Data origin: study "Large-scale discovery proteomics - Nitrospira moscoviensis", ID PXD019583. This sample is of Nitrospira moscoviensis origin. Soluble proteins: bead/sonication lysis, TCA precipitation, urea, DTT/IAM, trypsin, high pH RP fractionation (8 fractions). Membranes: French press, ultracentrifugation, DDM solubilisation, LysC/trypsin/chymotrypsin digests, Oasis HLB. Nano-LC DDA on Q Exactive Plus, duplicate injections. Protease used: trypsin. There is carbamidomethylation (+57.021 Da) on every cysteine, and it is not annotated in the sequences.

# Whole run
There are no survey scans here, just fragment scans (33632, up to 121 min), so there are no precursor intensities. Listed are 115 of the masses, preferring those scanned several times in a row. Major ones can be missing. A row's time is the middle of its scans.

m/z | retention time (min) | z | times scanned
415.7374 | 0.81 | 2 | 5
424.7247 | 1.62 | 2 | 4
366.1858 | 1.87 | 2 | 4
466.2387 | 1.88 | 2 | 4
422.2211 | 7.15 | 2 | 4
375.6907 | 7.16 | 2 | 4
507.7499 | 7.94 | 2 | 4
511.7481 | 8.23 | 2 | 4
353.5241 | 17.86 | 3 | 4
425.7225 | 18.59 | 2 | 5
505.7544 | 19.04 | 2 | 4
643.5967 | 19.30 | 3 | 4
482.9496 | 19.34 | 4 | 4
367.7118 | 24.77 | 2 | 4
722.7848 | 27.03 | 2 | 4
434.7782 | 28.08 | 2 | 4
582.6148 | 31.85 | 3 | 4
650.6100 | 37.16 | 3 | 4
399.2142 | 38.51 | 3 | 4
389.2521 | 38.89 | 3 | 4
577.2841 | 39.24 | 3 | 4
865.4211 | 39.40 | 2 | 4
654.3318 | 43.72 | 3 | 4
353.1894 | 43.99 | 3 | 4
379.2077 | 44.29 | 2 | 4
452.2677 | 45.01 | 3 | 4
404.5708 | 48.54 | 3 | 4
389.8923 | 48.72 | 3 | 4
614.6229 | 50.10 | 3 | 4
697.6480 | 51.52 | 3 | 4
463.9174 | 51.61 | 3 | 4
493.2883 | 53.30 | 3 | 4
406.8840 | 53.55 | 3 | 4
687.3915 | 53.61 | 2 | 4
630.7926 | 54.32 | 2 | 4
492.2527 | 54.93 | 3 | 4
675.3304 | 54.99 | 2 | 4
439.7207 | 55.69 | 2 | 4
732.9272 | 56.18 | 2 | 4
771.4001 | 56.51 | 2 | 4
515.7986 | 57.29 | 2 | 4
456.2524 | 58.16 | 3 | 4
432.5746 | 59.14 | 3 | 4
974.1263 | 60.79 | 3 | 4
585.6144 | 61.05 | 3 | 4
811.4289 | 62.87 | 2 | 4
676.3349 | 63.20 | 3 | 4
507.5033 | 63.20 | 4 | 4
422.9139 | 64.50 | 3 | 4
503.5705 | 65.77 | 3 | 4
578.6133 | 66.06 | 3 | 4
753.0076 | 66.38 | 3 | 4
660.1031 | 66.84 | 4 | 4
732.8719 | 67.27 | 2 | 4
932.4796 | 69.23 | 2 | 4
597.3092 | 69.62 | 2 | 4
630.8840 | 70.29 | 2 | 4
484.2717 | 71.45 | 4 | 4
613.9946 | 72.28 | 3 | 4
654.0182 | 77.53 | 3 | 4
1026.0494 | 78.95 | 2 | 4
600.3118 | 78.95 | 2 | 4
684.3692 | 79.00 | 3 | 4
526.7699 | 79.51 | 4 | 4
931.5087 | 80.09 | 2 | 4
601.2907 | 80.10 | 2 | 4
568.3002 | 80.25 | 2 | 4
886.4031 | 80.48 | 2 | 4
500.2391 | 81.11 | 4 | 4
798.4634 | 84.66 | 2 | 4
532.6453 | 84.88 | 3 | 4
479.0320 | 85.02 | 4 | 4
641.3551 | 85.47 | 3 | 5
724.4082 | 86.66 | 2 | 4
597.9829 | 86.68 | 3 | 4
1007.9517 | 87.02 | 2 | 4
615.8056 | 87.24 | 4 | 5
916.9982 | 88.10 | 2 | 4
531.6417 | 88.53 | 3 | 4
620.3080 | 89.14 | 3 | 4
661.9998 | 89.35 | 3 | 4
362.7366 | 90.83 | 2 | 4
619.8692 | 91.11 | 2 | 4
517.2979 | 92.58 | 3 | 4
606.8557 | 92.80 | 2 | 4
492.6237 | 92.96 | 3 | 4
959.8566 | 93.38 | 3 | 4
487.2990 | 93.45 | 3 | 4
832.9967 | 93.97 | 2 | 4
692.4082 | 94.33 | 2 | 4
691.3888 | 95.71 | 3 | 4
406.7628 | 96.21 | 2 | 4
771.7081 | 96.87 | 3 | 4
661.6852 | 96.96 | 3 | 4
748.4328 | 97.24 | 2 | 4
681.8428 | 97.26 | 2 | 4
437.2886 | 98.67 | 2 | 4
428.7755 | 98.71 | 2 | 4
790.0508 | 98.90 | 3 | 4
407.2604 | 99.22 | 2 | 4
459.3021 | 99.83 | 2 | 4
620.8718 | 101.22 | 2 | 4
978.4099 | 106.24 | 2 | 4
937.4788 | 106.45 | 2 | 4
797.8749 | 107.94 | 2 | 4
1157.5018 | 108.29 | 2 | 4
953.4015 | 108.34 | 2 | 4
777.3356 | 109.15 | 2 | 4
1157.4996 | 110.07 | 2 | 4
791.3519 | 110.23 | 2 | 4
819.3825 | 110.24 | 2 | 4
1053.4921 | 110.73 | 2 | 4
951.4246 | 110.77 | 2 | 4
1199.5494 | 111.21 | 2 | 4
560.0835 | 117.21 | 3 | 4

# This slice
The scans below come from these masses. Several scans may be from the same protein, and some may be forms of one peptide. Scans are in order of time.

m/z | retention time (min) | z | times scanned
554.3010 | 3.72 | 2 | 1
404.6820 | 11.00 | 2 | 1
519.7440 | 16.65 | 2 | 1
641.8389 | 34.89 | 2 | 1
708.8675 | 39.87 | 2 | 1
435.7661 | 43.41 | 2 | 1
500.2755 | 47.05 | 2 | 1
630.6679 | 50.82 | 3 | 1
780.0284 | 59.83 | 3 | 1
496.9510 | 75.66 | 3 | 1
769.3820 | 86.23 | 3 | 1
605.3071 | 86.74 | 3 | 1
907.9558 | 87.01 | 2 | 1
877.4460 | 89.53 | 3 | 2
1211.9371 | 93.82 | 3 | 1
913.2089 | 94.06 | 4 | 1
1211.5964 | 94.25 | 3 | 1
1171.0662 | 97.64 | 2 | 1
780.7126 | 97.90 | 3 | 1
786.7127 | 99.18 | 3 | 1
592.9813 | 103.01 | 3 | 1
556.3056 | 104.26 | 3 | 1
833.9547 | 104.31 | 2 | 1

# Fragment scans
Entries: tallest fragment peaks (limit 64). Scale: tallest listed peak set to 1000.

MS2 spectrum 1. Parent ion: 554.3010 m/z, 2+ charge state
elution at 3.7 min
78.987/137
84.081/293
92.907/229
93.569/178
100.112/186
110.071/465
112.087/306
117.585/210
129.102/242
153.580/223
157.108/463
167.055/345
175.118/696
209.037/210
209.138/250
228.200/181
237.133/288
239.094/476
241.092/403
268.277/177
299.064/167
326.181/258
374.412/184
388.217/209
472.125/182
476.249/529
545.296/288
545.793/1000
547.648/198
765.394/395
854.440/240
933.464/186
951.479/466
ID: RPPASQGAPAR, leaning, 75%
Source protein: Putative Fe-S oxidoreductase (NITMOv2_4340, A0A0K2GIF4), if the peptide is right
Peaks accounted for: 545.793 [prec-NH3++]; 175.118 [y_1]; 476.249 [y_10++]; 157.108 [y_1-H2O]; 765.394 [b_8]; 112.087 [imm R-NH3]; 545.296 [prec-H2O++]; 237.133 [b_2-NH3]; 326.181 [y_3-NH3]; 854.440 [y_9]

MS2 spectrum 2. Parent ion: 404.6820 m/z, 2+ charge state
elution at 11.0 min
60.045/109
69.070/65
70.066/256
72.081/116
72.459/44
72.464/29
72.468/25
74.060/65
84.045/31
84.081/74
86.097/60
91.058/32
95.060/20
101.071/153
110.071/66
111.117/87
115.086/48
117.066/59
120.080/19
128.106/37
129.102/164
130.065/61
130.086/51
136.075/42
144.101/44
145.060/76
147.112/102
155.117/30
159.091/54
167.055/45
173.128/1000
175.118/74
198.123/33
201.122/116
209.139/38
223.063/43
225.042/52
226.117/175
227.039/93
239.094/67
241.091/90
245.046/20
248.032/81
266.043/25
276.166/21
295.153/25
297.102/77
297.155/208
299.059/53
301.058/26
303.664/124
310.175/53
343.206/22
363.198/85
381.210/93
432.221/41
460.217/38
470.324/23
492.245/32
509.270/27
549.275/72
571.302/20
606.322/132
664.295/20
ID: SGDWSTR, fairly confident, 90%
Source protein: DUF1207 domain-containing protein (NITMOv2_3970, A0A0K2GHL1)
Peaks accounted for: 60.045 [a_1]; 363.198 [y_3]; 145.060 [b_2]; 175.118 [y_1]; 549.275 [y_4]; 74.060 [imm T]; 117.066 [a_2]; 159.091 [imm W]; 276.166 [y_2]; 664.295 [y_5]

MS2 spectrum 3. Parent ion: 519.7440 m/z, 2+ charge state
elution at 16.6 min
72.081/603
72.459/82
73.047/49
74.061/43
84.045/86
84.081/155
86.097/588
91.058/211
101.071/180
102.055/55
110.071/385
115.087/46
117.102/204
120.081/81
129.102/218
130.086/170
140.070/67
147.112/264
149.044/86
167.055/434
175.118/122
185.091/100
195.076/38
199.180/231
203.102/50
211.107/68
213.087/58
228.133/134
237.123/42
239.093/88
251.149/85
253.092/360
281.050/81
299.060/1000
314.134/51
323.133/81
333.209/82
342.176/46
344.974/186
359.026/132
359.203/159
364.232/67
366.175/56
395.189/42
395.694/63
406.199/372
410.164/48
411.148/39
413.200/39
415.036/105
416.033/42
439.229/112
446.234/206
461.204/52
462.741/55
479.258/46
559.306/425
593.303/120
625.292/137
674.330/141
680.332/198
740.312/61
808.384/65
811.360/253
ID: VQADADTYR, fairly confident, 90%; alternatively ETQSFSPSR, doubtful, 10%
Another sequence also explains some of the peaks.
Source protein: Isoleucine--tRNA ligase (ileS, A0A0K2G8W7)
Fragments explained for the leading candidate: 72.081 [imm V]; 811.360 [y_7]; 101.071 [imm Q]; 625.292 [y_5]; 228.133 [b_2]; 175.118 [y_1]; 439.229 [y_3]; 84.045 [imm Q-NH3]; 211.107 [b_2-NH3]; 740.312 [y_6]; 461.204 [y_8-H2O++]; 74.061 [imm T]
Likely interfering peptide: ILHDPESVK, charge 2, m/z 519.28; its peaks: 147.112 [y_1]; 333.209 [y_3]; 364.232 [b_3]; 479.258 [b_4]; 559.306 [y_5]; 674.330 [y_6]

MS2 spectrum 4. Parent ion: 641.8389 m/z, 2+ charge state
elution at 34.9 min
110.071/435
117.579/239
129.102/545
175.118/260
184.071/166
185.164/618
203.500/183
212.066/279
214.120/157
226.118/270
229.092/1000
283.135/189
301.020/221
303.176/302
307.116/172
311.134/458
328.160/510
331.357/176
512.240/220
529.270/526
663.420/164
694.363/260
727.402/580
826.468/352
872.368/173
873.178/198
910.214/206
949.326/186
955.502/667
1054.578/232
ID: NNVEVVVPEQR, confident, 99%
Source protein: Putative Fe-S oxidoreductase (NITMOv2_4340, A0A0K2GIF4)
Peaks accounted for: 229.092 [b_2]; 727.402 [y_6]; 529.270 [y_4]; 328.160 [b_3]; 311.134 [b_3-NH3]; 826.468 [y_7]; 303.176 [y_2]; 212.066 [b_2-NH3]; 175.118 [y_1]; 1054.578 [y_9]; 512.240 [y_4-NH3]

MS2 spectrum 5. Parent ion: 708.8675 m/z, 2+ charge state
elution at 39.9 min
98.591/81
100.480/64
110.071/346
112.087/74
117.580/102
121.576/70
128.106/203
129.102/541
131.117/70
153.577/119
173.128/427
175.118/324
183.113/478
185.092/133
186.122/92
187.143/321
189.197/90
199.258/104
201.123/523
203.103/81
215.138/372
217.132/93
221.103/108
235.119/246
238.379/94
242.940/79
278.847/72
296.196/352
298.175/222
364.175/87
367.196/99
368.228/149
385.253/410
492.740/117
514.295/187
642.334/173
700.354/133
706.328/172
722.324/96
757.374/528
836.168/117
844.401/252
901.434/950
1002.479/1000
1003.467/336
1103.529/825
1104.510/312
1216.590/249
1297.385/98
ID: VTLTTGSGGEEPLR, confident, 99%
Source protein: Isoleucine--tRNA ligase (ileS, A0A0K2G8W7)
Peaks accounted for: 1002.479 [y_10]; 901.434 [y_9]; 1103.529 [y_11]; 757.374 [y_7]; 201.123 [b_2]; 183.113 [b_2-H2O]; 173.128 [a_2]; 385.253 [y_3]; 215.138 [int(TL)]; 296.196 [b_3-H2O]; 175.118 [y_1]; 187.143 [int(TL-CO)]; 844.401 [y_8]; 1216.590 [y_12]; 514.295 [y_4]; 642.334 [b_7-H2O]; 368.228 [y_3-NH3]; 185.092 [int(TT-H2O)]; 700.354 [y_6]; 492.740 [y_10-H2O++]; 203.103 [int(TT)]; 112.087 [imm R-NH3]

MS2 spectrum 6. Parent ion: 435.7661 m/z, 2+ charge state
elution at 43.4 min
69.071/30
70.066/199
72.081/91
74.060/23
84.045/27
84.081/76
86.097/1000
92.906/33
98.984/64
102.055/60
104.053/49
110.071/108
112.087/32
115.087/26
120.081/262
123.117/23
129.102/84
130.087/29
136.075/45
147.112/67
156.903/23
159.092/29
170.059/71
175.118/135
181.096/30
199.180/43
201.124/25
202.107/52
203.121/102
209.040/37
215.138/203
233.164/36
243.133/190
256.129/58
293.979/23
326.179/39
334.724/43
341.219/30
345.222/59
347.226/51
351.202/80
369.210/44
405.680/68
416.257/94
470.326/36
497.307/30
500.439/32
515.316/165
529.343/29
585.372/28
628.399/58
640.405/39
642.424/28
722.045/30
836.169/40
ID: LEIPASIK, confident, 98%
Source protein: Peptidase C14 caspase domain-containing protein (NITMOv2_3684, A0A0K2GGK9)
Peaks accounted for: 86.097 [imm L/I]; 215.138 [a_2]; 70.066 [imm P]; 243.133 [b_2]; 515.316 [y_5]; 129.102 [y_1-H2O]; 84.081 [imm K-NH3]; 147.112 [y_1]; 102.055 [imm E]; 256.129 [int(PAS)]; 628.399 [y_6]; 347.226 [y_3]; 369.210 [int(IPAS)]; 497.307 [y_5-H2O]; 130.087 [y_1-NH3]; 84.045 [imm E-H2O]; 201.124 [y_4-NH3++]

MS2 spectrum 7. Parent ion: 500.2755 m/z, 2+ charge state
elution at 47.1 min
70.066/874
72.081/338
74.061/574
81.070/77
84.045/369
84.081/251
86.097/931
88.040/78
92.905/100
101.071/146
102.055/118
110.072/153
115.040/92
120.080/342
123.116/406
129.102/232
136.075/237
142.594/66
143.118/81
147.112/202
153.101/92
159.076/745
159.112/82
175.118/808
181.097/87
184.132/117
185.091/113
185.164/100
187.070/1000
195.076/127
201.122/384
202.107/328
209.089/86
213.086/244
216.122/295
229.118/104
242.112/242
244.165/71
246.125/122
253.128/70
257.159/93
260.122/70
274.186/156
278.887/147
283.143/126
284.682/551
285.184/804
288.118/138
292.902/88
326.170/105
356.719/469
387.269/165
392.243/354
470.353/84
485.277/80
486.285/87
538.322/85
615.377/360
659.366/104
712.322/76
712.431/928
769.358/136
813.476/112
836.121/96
ID: DATPDLLVR, confident, 99%
Source protein: Peptidase C14 caspase domain-containing protein (NITMOv2_3684, A0A0K2GGK9)
Peaks accounted for: 187.070 [b_2]; 86.097 [imm L/I]; 712.431 [y_6]; 70.066 [imm P]; 175.118 [y_1]; 159.076 [a_2]; 74.061 [imm T]; 356.719 [y_6++]; 201.122 [int(DL-CO)]; 615.377 [y_5]; 72.081 [imm V]; 213.086 [int(PD)]; 387.269 [y_3]; 274.186 [y_2]; 288.118 [b_3]; 185.091 [int(PD-CO)]; 813.476 [y_7]; 326.170 [int(PDL)]; 229.118 [int(DL)]; 257.159 [y_2-NH3]; 538.322 [int(PDLLV)]; 88.040 [a_1]; 260.122 [a_3]

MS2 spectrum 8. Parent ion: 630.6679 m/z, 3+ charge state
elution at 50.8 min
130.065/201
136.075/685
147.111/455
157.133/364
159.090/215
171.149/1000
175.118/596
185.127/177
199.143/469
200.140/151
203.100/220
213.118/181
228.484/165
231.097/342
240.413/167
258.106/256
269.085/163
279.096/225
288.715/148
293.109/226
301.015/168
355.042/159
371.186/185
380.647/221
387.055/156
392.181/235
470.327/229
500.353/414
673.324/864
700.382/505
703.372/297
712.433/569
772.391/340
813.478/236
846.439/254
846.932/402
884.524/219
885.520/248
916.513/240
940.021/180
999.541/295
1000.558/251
Compared with scan 7, the neutral mass is about 890.45 Da heavier. Shared peaks include that scan's y_1, y_6 and y_7.
ID: VVYEGGGTKDATPDLLVR, fairly confident, 90%
Source protein: Peptidase C14 caspase domain-containing protein (NITMOv2_3684, A0A0K2GGK9)
Peaks accounted for: 171.149 [a_2]; 136.075 [imm Y]; 175.118 [y_1]; 712.433 [y_6]; 700.382 [y_14++]; 199.143 [b_2]; 500.353 [y_4]; 999.541 [y_9]; 846.439 [y_16++]; 885.520 [y_8 13C]; 813.478 [y_7]; 392.181 [int(VYE)]; 884.524 [y_8]

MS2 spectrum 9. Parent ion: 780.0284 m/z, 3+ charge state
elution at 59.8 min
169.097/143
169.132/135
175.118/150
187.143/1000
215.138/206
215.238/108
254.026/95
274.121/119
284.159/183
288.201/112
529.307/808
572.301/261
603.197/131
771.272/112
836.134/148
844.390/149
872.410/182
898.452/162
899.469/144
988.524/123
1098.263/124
ID: TLSADYTDSCGHLM(+15.99)QIPIGSR, tentative, 60%
Source protein: Peptidase C14 caspase domain-containing protein (NITMOv2_3684, A0A0K2GGK9), if the peptide is right
Peaks accounted for: 187.143 [a_2]; 529.307 [y_5]; 215.138 [b_2]; 284.159 [b_3-H2O]; 175.118 [y_1]; 844.390 [y_15++]; 899.469 [y_8-H2O]

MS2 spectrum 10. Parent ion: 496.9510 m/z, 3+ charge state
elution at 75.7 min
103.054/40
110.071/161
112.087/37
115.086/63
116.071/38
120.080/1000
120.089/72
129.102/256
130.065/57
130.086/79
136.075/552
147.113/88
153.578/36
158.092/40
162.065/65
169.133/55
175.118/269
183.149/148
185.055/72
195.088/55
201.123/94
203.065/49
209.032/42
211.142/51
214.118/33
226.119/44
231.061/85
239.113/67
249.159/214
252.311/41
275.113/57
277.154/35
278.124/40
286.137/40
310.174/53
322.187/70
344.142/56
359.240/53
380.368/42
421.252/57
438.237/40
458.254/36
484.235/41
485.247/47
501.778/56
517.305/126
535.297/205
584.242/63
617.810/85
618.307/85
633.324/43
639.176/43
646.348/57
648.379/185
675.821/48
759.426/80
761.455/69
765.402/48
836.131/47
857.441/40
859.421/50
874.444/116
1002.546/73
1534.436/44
ID: LYPLKDLESALAR, confident, 99%
Source protein: Peptidase C14 caspase domain-containing protein (NITMOv2_3684, A0A0K2GGK9)
Peaks accounted for: 136.075 [imm Y]; 175.118 [y_1]; 249.159 [a_2]; 517.305 [y_5]; 874.444 [y_8]; 759.426 [y_7]; 1002.546 [y_9]; 646.348 [y_6]; 501.778 [y_9++]; 359.240 [y_3]; 857.441 [y_8-NH3]; 158.092 [y_1-NH3]; 112.087 [imm R-NH3]; 277.154 [b_2]

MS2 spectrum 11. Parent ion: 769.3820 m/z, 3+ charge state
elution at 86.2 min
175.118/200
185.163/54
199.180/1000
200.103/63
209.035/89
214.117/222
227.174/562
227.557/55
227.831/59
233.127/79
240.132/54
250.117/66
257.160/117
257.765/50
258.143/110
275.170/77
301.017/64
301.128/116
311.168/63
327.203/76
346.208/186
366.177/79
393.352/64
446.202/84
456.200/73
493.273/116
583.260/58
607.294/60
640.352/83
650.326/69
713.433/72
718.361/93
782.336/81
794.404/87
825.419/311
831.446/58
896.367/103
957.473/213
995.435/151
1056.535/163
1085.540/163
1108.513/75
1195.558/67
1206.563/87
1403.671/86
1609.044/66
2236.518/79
ID: ILVNYYHGFNPYGQFFAQK, fairly confident, 90%
Source protein: DUF1207 domain-containing protein (NITMOv2_3970, A0A0K2GHL1)
Peaks accounted for: 199.180 [a_2]; 227.174 [b_2]; 825.419 [y_7]; 214.117 [int(VN)]; 346.208 [y_3]; 1085.540 [y_9]; 257.160 [y_2-H2O]; 301.128 [int(YH)]; 493.273 [y_4]; 258.143 [y_2-NH3]; 1403.671 [y_12]; 446.202 [int(PYGQ)]; 640.352 [y_5]; 275.170 [y_2]; 327.203 [int(LVN)]; 456.200 [int(HGFN)]; 200.103 [int(AQ)]

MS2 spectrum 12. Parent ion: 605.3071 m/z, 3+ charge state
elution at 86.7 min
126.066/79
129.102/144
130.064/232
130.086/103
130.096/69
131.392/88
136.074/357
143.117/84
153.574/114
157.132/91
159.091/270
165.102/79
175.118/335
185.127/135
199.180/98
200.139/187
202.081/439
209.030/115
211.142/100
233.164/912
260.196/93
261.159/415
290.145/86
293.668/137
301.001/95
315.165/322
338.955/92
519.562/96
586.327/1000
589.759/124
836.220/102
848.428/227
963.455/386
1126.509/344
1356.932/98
ID: FLLSNLYDFDPAKDR, confident, 99%
Source protein: Isoleucine--tRNA ligase (ileS, A0A0K2G8W7)
Peaks accounted for: 586.327 [y_5]; 233.164 [a_2]; 202.081 [int(SN)]; 261.159 [b_2]; 963.455 [y_8]; 136.074 [imm Y]; 1126.509 [y_9]; 175.118 [y_1]; 315.165 [int(LSN)]; 848.428 [y_7]; 200.139 [int(AK)]; 293.668 [y_5++]; 290.145 [y_2]

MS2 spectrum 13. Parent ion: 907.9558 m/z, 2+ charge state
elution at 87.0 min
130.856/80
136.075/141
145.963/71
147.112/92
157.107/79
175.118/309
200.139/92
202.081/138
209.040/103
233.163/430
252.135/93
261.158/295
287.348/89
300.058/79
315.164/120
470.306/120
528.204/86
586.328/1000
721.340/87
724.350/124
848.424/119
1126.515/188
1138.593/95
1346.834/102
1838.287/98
ID: FLLSNLYDFDPAKDR with an M+1 precursor, fairly confident, 90%
Source protein: Isoleucine--tRNA ligase (ileS, A0A0K2G8W7)
Peaks accounted for: 586.328 [y_5]; 233.163 [a_2]; 175.118 [y_1]; 261.158 [b_2]; 1126.515 [y_9]; 136.075 [imm Y]; 202.081 [int(SN)]; 315.164 [int(LSN)]; 848.424 [y_7]; 200.139 [int(AK)]; 157.107 [y_1-H2O]

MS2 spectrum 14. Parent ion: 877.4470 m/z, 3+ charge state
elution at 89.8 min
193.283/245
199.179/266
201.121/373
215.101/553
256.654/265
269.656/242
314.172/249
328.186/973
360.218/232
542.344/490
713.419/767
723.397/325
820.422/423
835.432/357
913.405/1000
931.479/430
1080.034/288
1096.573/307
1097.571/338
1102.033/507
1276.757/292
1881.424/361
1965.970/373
ID: VDLVNWSFSIDKEYLYDRAPAK with an M+1 precursor, fairly confident, 90%
Source protein: Peptidase C14 caspase domain-containing protein (NITMOv2_3684, A0A0K2GGK9)
Peaks accounted for: 328.186 [b_3]; 215.101 [b_2]; 1102.033 [y_18++]; 542.344 [y_5]; 820.422 [y_7]; 201.121 [y_2-NH3]; 1097.571 [y_9 13C]; 1096.573 [y_9]

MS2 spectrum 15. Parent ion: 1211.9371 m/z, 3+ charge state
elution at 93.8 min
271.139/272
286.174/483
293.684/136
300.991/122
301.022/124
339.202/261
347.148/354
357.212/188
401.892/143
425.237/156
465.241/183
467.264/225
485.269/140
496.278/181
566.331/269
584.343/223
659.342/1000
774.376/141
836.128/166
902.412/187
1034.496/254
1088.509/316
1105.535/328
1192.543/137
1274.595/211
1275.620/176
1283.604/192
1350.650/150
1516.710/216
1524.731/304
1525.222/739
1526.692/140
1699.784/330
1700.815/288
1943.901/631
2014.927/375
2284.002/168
ID: TLAAQVPGGLGTPSVHMAPFPQAESVWQDGELANR with an M+2 precursor, fairly confident, 90%
Source protein: Isoleucine--tRNA ligase (ileS, A0A0K2G8W7)
Peaks accounted for: 659.342 [y_6]; 1525.222 [y_29++ 13C]; 1943.901 [y_17]; 286.174 [b_3]; 2014.927 [y_18]; 1699.784 [y_15]; 1088.509 [y_9]; 1524.731 [y_29++]; 1700.815 [y_33-NH3++]; 271.139 [int(AAQ)]; 566.331 [b_6-H2O]; 339.202 [b_4-H2O]; 467.264 [b_5-H2O]; 584.343 [b_6]; 1274.595 [y_11]; 1283.604 [y_23++]; 357.212 [b_4]; 902.412 [y_8]; 774.376 [y_7]; 485.269 [b_5]

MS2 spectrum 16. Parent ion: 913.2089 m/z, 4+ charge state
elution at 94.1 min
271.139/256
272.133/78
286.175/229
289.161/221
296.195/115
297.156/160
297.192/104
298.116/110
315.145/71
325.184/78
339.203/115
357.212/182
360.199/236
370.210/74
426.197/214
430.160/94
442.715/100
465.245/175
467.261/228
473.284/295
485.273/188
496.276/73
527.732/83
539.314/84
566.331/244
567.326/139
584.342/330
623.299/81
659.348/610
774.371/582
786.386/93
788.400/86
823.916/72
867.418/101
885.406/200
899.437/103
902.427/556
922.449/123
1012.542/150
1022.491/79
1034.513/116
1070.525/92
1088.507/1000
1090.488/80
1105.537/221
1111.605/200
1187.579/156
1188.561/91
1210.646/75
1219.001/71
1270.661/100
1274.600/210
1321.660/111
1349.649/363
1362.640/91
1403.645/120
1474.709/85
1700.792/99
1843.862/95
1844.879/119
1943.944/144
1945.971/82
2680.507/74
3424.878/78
ID: TLAAQVPGGLGTPSVHM(+15.99)APFPQAESVWQDGELANR with an M+2 precursor, tentative, 55%; alternatively TLAAQVP(+15.99)GGLGTPSVHMAPFPQAESVWQDGELANR with an M+2 precursor, doubtful, 30%
The doubt is over which residue is modified.
Source protein: Isoleucine--tRNA ligase (ileS, A0A0K2G8W7)
Fragments explained for the leading candidate: 1088.507 [y_9]; 659.348 [y_6]; 774.371 [y_7]; 902.427 [y_8]; 584.342 [b_6]; 473.284 [y_4]; 271.139 [int(AAQ)]; 566.331 [b_6-H2O]; 360.199 [y_3]; 286.175 [b_3]; 467.261 [b_5-H2O]; 289.161 [y_2]; 426.197 [int(PQAE)]; 1274.600 [y_11]; 885.406 [y_8-NH3]; 485.273 [b_5]; 357.212 [b_4]; 297.156 [int(PQA)]; 1187.579 [y_10]; 1943.944 [y_17]; 1403.645 [y_12]; 339.203 [b_4-H2O]; 442.715 [y_8-H2O++]; 1474.709 [y_13]; 272.133 [y_2-NH3]; 325.184 [int(QVP)]; 370.210 [int(AAQV)]; 315.145 [int(WQ)]

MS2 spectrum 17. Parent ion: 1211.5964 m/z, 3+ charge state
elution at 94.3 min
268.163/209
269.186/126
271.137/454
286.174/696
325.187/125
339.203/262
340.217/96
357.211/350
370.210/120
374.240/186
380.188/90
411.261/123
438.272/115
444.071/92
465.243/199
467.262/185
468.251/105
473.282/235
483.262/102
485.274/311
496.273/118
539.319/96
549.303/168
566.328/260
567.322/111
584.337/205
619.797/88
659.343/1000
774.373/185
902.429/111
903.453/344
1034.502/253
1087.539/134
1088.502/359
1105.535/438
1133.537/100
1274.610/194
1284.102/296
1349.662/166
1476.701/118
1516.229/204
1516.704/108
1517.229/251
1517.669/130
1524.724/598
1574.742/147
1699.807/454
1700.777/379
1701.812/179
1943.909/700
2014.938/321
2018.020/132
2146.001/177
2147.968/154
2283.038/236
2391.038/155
ID: TLAAQVPGGLGTPSVHMAPFPQAESVWQDGELANR with an M+1 precursor, fairly confident, 90%
Source protein: Isoleucine--tRNA ligase (ileS, A0A0K2G8W7)
Peaks accounted for: 659.343 [y_6]; 1943.909 [y_17]; 286.174 [b_3]; 1524.724 [y_29++]; 271.137 [int(AAQ)]; 1699.807 [y_15]; 1088.502 [y_9]; 357.211 [b_4]; 2014.938 [y_18]; 485.274 [b_5]; 339.203 [b_4-H2O]; 566.328 [b_6-H2O]; 2283.038 [y_20]; 473.282 [y_4]; 268.163 [b_3-H2O]; 584.337 [b_6]; 1516.229 [y_29-NH3++]; 1274.610 [y_11]; 467.262 [b_5-H2O]; 774.373 [y_7]; 2146.001 [y_19]; 325.187 [int(QVP)]; 567.322 [b_6-NH3]; 902.429 [y_8]; 468.251 [b_5-NH3]; 1133.537 [y_20-NH3++]

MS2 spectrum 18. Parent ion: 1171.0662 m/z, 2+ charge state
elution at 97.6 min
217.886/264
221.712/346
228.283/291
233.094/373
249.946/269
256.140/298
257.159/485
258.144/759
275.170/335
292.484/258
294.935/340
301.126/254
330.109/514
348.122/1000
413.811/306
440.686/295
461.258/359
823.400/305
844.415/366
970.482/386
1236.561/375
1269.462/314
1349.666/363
ID: MTDLSTLTQLHEFAQYWQK with an M+1 precursor, fairly confident, 90%
Source protein: Peptide deformylase (def, A0A0K2GCZ5)
Peaks accounted for: 348.122 [b_3]; 258.144 [y_2-NH3]; 330.109 [b_3-H2O]; 257.159 [y_2-H2O]; 970.482 [y_7]; 1236.561 [y_9]; 233.094 [b_2]; 1349.666 [y_10]; 461.258 [y_3]; 275.170 [y_2]; 823.400 [y_6]

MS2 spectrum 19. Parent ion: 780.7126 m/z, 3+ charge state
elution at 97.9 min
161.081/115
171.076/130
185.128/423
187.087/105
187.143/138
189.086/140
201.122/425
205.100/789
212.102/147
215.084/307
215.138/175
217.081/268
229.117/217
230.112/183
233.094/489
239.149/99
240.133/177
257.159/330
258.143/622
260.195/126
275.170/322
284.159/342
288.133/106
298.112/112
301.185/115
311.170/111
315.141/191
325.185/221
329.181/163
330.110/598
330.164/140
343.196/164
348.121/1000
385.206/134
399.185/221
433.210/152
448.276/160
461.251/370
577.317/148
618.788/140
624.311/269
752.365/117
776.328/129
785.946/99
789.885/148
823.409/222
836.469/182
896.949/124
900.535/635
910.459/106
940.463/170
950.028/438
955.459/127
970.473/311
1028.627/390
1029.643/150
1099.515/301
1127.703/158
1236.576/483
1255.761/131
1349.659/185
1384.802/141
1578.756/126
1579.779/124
ID: MTDLSTLTQLHEFAQYWQK, confident, 99%
Source protein: Peptide deformylase (def, A0A0K2GCZ5)
Peaks accounted for: 348.121 [b_3]; 205.100 [a_2]; 258.143 [y_2-NH3]; 330.110 [b_3-H2O]; 233.094 [b_2]; 1236.576 [y_9]; 201.122 [int(LS)]; 461.251 [y_3]; 257.159 [y_2-H2O]; 275.170 [y_2]; 970.473 [y_7]; 215.084 [b_2-H2O]; 1099.515 [y_8]; 624.311 [y_4]; 217.081 [int(TD)]; 823.409 [y_6]; 229.117 [int(DL)]; 315.141 [int(WQ)]; 1349.659 [y_10]; 230.112 [int(TQ)]; 215.138 [int(TL)]; 940.463 [y_15++]; 789.885 [y_12++]; 212.102 [int(TQ-H2O)]; 189.086 [int(ST)]; 618.788 [y_9++]; 330.164 [int(TDL)]; 187.143 [int(TL-CO)]; 171.076 [int(ST-H2O)]; 1578.756 [y_12]; 896.949 [y_14++]; 752.365 [y_5]
Likely interfering peptide: LATGVGGLTWEQVKPLIESTLK, charge 3, m/z 780.77; its peaks: 185.128 [b_2]; 260.195 [y_2]; 343.196 [b_4]; 448.276 [y_4]; 577.317 [y_5]; 900.535 [y_8]; 1028.627 [y_9]; 1127.703 [y_10]; 1255.761 [y_11]; 1384.802 [y_12]

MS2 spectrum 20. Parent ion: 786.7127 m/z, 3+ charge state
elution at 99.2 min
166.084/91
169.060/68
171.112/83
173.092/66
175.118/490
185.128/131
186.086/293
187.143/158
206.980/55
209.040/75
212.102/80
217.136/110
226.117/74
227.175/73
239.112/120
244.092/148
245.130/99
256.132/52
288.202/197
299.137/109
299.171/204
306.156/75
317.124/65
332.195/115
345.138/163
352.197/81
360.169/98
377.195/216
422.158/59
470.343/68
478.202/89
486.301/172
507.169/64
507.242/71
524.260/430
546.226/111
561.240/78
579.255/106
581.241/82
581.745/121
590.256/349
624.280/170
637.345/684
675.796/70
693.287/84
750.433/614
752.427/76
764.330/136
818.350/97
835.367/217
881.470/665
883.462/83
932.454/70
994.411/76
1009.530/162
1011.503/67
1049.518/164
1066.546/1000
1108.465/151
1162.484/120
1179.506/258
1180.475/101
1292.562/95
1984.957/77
ID: GDATPNHETANALGQMILFAMR, confident, 99%
Source protein: Helix-turn-helix domain protein (NITMOv2_2937, A0A0K2GFG3)
Peaks accounted for: 1066.546 [y_9]; 637.345 [y_5]; 881.470 [y_7]; 750.433 [y_6]; 175.118 [y_1]; 524.260 [y_4]; 590.256 [b_12++]; 186.086 [int(AN)]; 1179.506 [b_12]; 377.195 [y_3]; 299.171 [int(NAL)]; 1049.518 [y_9-NH3]; 345.138 [b_4]; 1009.530 [y_8]; 1108.465 [b_11]; 244.092 [b_3]; 185.128 [int(AL)]; 581.745 [b_12-NH3++]; 1162.484 [b_12-NH3]; 332.195 [int(LFA)]; 546.226 [b_11-NH3++]; 217.136 [int(MI-CO)]; 245.130 [int(MI)]; 360.169 [y_3-NH3]; 1292.562 [b_13]; 478.202 [int(PNHE)]; 693.287 [b_7]; 171.112 [int(LG)]; 581.241 [b_12-H2O++]; 212.102 [int(PN)]; 994.411 [b_10]; 306.156 [y_2]; 227.175 [int(IL)]; 507.242 [y_4-NH3]; 173.092 [int(AT)]; 317.124 [int(GQM)]

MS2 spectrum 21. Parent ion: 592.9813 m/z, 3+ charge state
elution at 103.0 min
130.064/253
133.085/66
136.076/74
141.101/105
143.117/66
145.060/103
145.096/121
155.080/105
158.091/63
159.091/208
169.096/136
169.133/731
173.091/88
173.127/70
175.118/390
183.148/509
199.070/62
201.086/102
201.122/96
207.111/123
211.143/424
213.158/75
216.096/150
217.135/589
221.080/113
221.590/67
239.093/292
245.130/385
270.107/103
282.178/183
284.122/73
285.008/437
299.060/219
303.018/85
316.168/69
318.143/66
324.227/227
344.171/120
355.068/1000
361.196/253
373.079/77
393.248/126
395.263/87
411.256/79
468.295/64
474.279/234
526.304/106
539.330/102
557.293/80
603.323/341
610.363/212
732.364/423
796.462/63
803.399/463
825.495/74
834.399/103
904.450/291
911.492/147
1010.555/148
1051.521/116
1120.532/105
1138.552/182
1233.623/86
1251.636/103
ID: LMAPILSFTAEELWR, confident, 99%
Source protein: Isoleucine--tRNA ligase (ileS, A0A0K2G8W7)
Peaks accounted for: 217.135 [a_2]; 803.399 [y_6]; 732.364 [y_5]; 175.118 [y_1]; 245.130 [b_2]; 603.323 [y_4]; 904.450 [y_7]; 361.196 [y_2]; 474.279 [y_3]; 324.227 [int(PIL)]; 159.091 [imm W]; 282.178 [int(API)]; 1138.552 [y_9]; 344.171 [y_2-NH3]; 1051.521 [y_8]; 526.304 [b_5]; 1120.532 [y_9-H2O]; 1251.636 [y_10]; 395.263 [int(APIL)]; 1233.623 [y_10-H2O]; 411.256 [int(PILS)]; 316.168 [b_3]; 158.091 [y_1-NH3]

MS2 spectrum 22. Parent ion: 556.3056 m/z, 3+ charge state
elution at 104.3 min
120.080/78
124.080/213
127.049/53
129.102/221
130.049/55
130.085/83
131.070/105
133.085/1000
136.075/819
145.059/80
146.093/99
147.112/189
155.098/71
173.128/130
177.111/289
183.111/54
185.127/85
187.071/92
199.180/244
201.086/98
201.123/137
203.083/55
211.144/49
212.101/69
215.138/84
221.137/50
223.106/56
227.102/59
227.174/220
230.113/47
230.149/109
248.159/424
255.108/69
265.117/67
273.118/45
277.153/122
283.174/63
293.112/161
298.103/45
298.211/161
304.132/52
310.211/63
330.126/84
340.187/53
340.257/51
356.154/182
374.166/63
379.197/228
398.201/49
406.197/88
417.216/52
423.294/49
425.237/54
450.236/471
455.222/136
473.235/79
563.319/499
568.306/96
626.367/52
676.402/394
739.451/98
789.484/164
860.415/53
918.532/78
ID: GSQTVLYEILLAMTK, confident, 99%
Source protein: Isoleucine--tRNA ligase (ileS, A0A0K2G8W7)
Peaks accounted for: 136.075 [imm Y]; 563.319 [y_5]; 450.236 [y_4]; 248.159 [y_2]; 676.402 [y_6]; 199.180 [int(IL-CO)]; 379.197 [y_3]; 129.102 [y_1-H2O]; 227.174 [int(IL)]; 147.112 [y_1]; 356.154 [b_4-H2O]; 789.484 [y_7]; 298.211 [int(LLA)]; 293.112 [int(YE)]; 201.123 [int(TV)]; 455.222 [b_5-H2O]; 173.128 [int(TV-CO)]; 277.153 [int(LY)]; 230.149 [y_2-H2O]; 568.306 [b_6-H2O]; 406.197 [int(LYE)]; 185.127 [int(LA)]; 130.085 [y_1-NH3]; 145.059 [b_2]; 473.235 [b_5]; 918.532 [y_8]; 212.101 [int(QT-H2O)]; 255.108 [b_3-H2O]; 265.117 [int(YE-CO)]; 374.166 [b_4]; 203.083 [int(AM)]; 183.111 [int(TV-H2O)]; 127.049 [b_2-H2O]; 860.415 [b_8-H2O]; 417.216 [int(LAMT)]; 304.132 [int(AMT)]; 340.257 [int(ILL)]; 230.113 [int(QT)]; 273.118 [b_3]

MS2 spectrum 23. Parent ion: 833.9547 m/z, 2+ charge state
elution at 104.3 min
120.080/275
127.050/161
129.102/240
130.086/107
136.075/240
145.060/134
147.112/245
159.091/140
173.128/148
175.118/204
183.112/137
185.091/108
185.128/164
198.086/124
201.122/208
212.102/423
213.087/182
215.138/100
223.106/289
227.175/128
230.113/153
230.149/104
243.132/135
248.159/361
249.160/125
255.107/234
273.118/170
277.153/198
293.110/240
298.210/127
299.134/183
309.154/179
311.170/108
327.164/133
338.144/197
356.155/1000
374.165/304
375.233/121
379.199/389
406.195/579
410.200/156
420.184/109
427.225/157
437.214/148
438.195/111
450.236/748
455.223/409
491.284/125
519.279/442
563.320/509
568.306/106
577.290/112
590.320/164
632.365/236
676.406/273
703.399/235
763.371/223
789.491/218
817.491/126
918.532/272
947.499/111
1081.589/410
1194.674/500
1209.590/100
The same neutral mass as scan 22, in a different charge state and at about the same time. The peaks in common include scan 22's y_1, y_2, y_3, y_4, y_5, y_6, y_7 and y_8.
ID: GSQTVLYEILLAMTK, confident, 99%
Source protein: Isoleucine--tRNA ligase (ileS, A0A0K2G8W7)
Peaks accounted for: 356.155 [b_4-H2O]; 450.236 [y_4]; 406.195 [int(LYE)]; 563.320 [y_5]; 1194.674 [y_10]; 519.279 [int(LYEI)]; 212.102 [int(QT-H2O)]; 1081.589 [y_9]; 455.223 [b_5-H2O]; 379.199 [y_3]; 248.159 [y_2]; 374.165 [b_4]; 676.406 [y_6]; 918.532 [y_8]; 147.112 [y_1]; 293.110 [int(YE)]; 129.102 [y_1-H2O]; 136.075 [imm Y]; 255.107 [b_3-H2O]; 789.491 [y_7]; 201.122 [int(TV)]; 277.153 [int(LY)]; 273.118 [b_3]; 185.128 [int(LA)]; 127.050 [b_2-H2O]; 230.113 [int(QT)]; 173.128 [int(TV-CO)]; 183.112 [int(TV-H2O)]; 243.132 [int(EI)]; 145.060 [b_2]; 227.175 [int(IL)]; 298.210 [int(LLA)]; 249.160 [int(LY-CO)]; 130.086 [y_1-NH3]; 568.306 [b_6-H2O]; 230.149 [y_2-H2O]; 215.138 [int(EI-CO)]

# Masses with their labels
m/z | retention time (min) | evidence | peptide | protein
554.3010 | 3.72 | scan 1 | RPPASQGAPAR (uncertain) | Putative Fe-S oxidoreductase (A0A0K2GIF4), if the peptide is right
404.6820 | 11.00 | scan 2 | SGDWSTR | DUF1207 domain-containing protein (A0A0K2GHL1)
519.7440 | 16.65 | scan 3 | VQADADTYR | ileS
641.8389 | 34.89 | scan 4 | NNVEVVVPEQR | Putative Fe-S oxidoreductase (A0A0K2GIF4)
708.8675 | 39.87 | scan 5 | VTLTTGSGGEEPLR | ileS
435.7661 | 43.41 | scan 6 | LEIPASIK | Peptidase C14 caspase domain-containing protein (A0A0K2GGK9)
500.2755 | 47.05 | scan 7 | DATPDLLVR | Peptidase C14 caspase domain-containing protein (A0A0K2GGK9)
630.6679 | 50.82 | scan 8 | VVYEGGGTKDATPDLLVR | Peptidase C14 caspase domain-containing protein (A0A0K2GGK9)
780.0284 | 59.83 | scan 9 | TLSADYTDSCGHLM(+15.99)QIPIGSR (uncertain) | Peptidase C14 caspase domain-containing protein (A0A0K2GGK9), if the peptide is right
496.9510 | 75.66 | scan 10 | LYPLKDLESALAR | Peptidase C14 caspase domain-containing protein (A0A0K2GGK9)
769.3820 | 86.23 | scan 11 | ILVNYYHGFNPYGQFFAQK | DUF1207 domain-containing protein (A0A0K2GHL1)
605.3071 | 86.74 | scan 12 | FLLSNLYDFDPAKDR | ileS
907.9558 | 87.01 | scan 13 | FLLSNLYDFDPAKDR with an M+1 precursor | ileS
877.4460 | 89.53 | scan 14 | VDLVNWSFSIDKEYLYDRAPAK with an M+1 precursor | Peptidase C14 caspase domain-containing protein (A0A0K2GGK9)
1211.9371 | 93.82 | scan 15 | TLAAQVPGGLGTPSVHMAPFPQAESVWQDGELANR with an M+2 precursor | ileS
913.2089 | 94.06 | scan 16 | TLAAQVPGGLGTPSVHM(+15.99)APFPQAESVWQDGELANR with an M+2 precursor (site uncertain) | ileS
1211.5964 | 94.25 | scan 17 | TLAAQVPGGLGTPSVHMAPFPQAESVWQDGELANR with an M+1 precursor | ileS
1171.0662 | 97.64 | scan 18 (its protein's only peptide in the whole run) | MTDLSTLTQLHEFAQYWQK with an M+1 precursor | def (rests on one peptide)
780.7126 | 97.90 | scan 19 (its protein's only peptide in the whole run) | MTDLSTLTQLHEFAQYWQK | def (rests on one peptide)
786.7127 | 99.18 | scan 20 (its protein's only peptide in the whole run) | GDATPNHETANALGQMILFAMR | Helix-turn-helix domain protein (A0A0K2GFG3) (rests on one peptide)
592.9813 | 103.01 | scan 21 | LMAPILSFTAEELWR | ileS
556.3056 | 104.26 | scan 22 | GSQTVLYEILLAMTK | ileS
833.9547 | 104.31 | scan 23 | GSQTVLYEILLAMTK | ileS

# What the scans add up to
- Scans 2 and 11: 2 peptides of DUF1207 domain-containing protein (NITMOv2_3970, A0A0K2GHL1). These scans cover residues 154-160 and 288-306 of its 318 residues.
- Scans 3, 5, 12, 13, 15, 16, 17, 21, 22 and 23: 6 peptides of Isoleucine--tRNA ligase (ileS, A0A0K2G8W7). These scans cover residues 675-689, 761-825, 859-867 and 885-898 of its 937 residues.
- Scans 6, 7, 8, 10 and 14: 5 peptides of Peptidase C14 caspase domain-containing protein (NITMOv2_3684, A0A0K2GGK9). These scans cover residues 52-59, 96-135 and 483-495 of its 630 residues. Scan 9 may belong here too.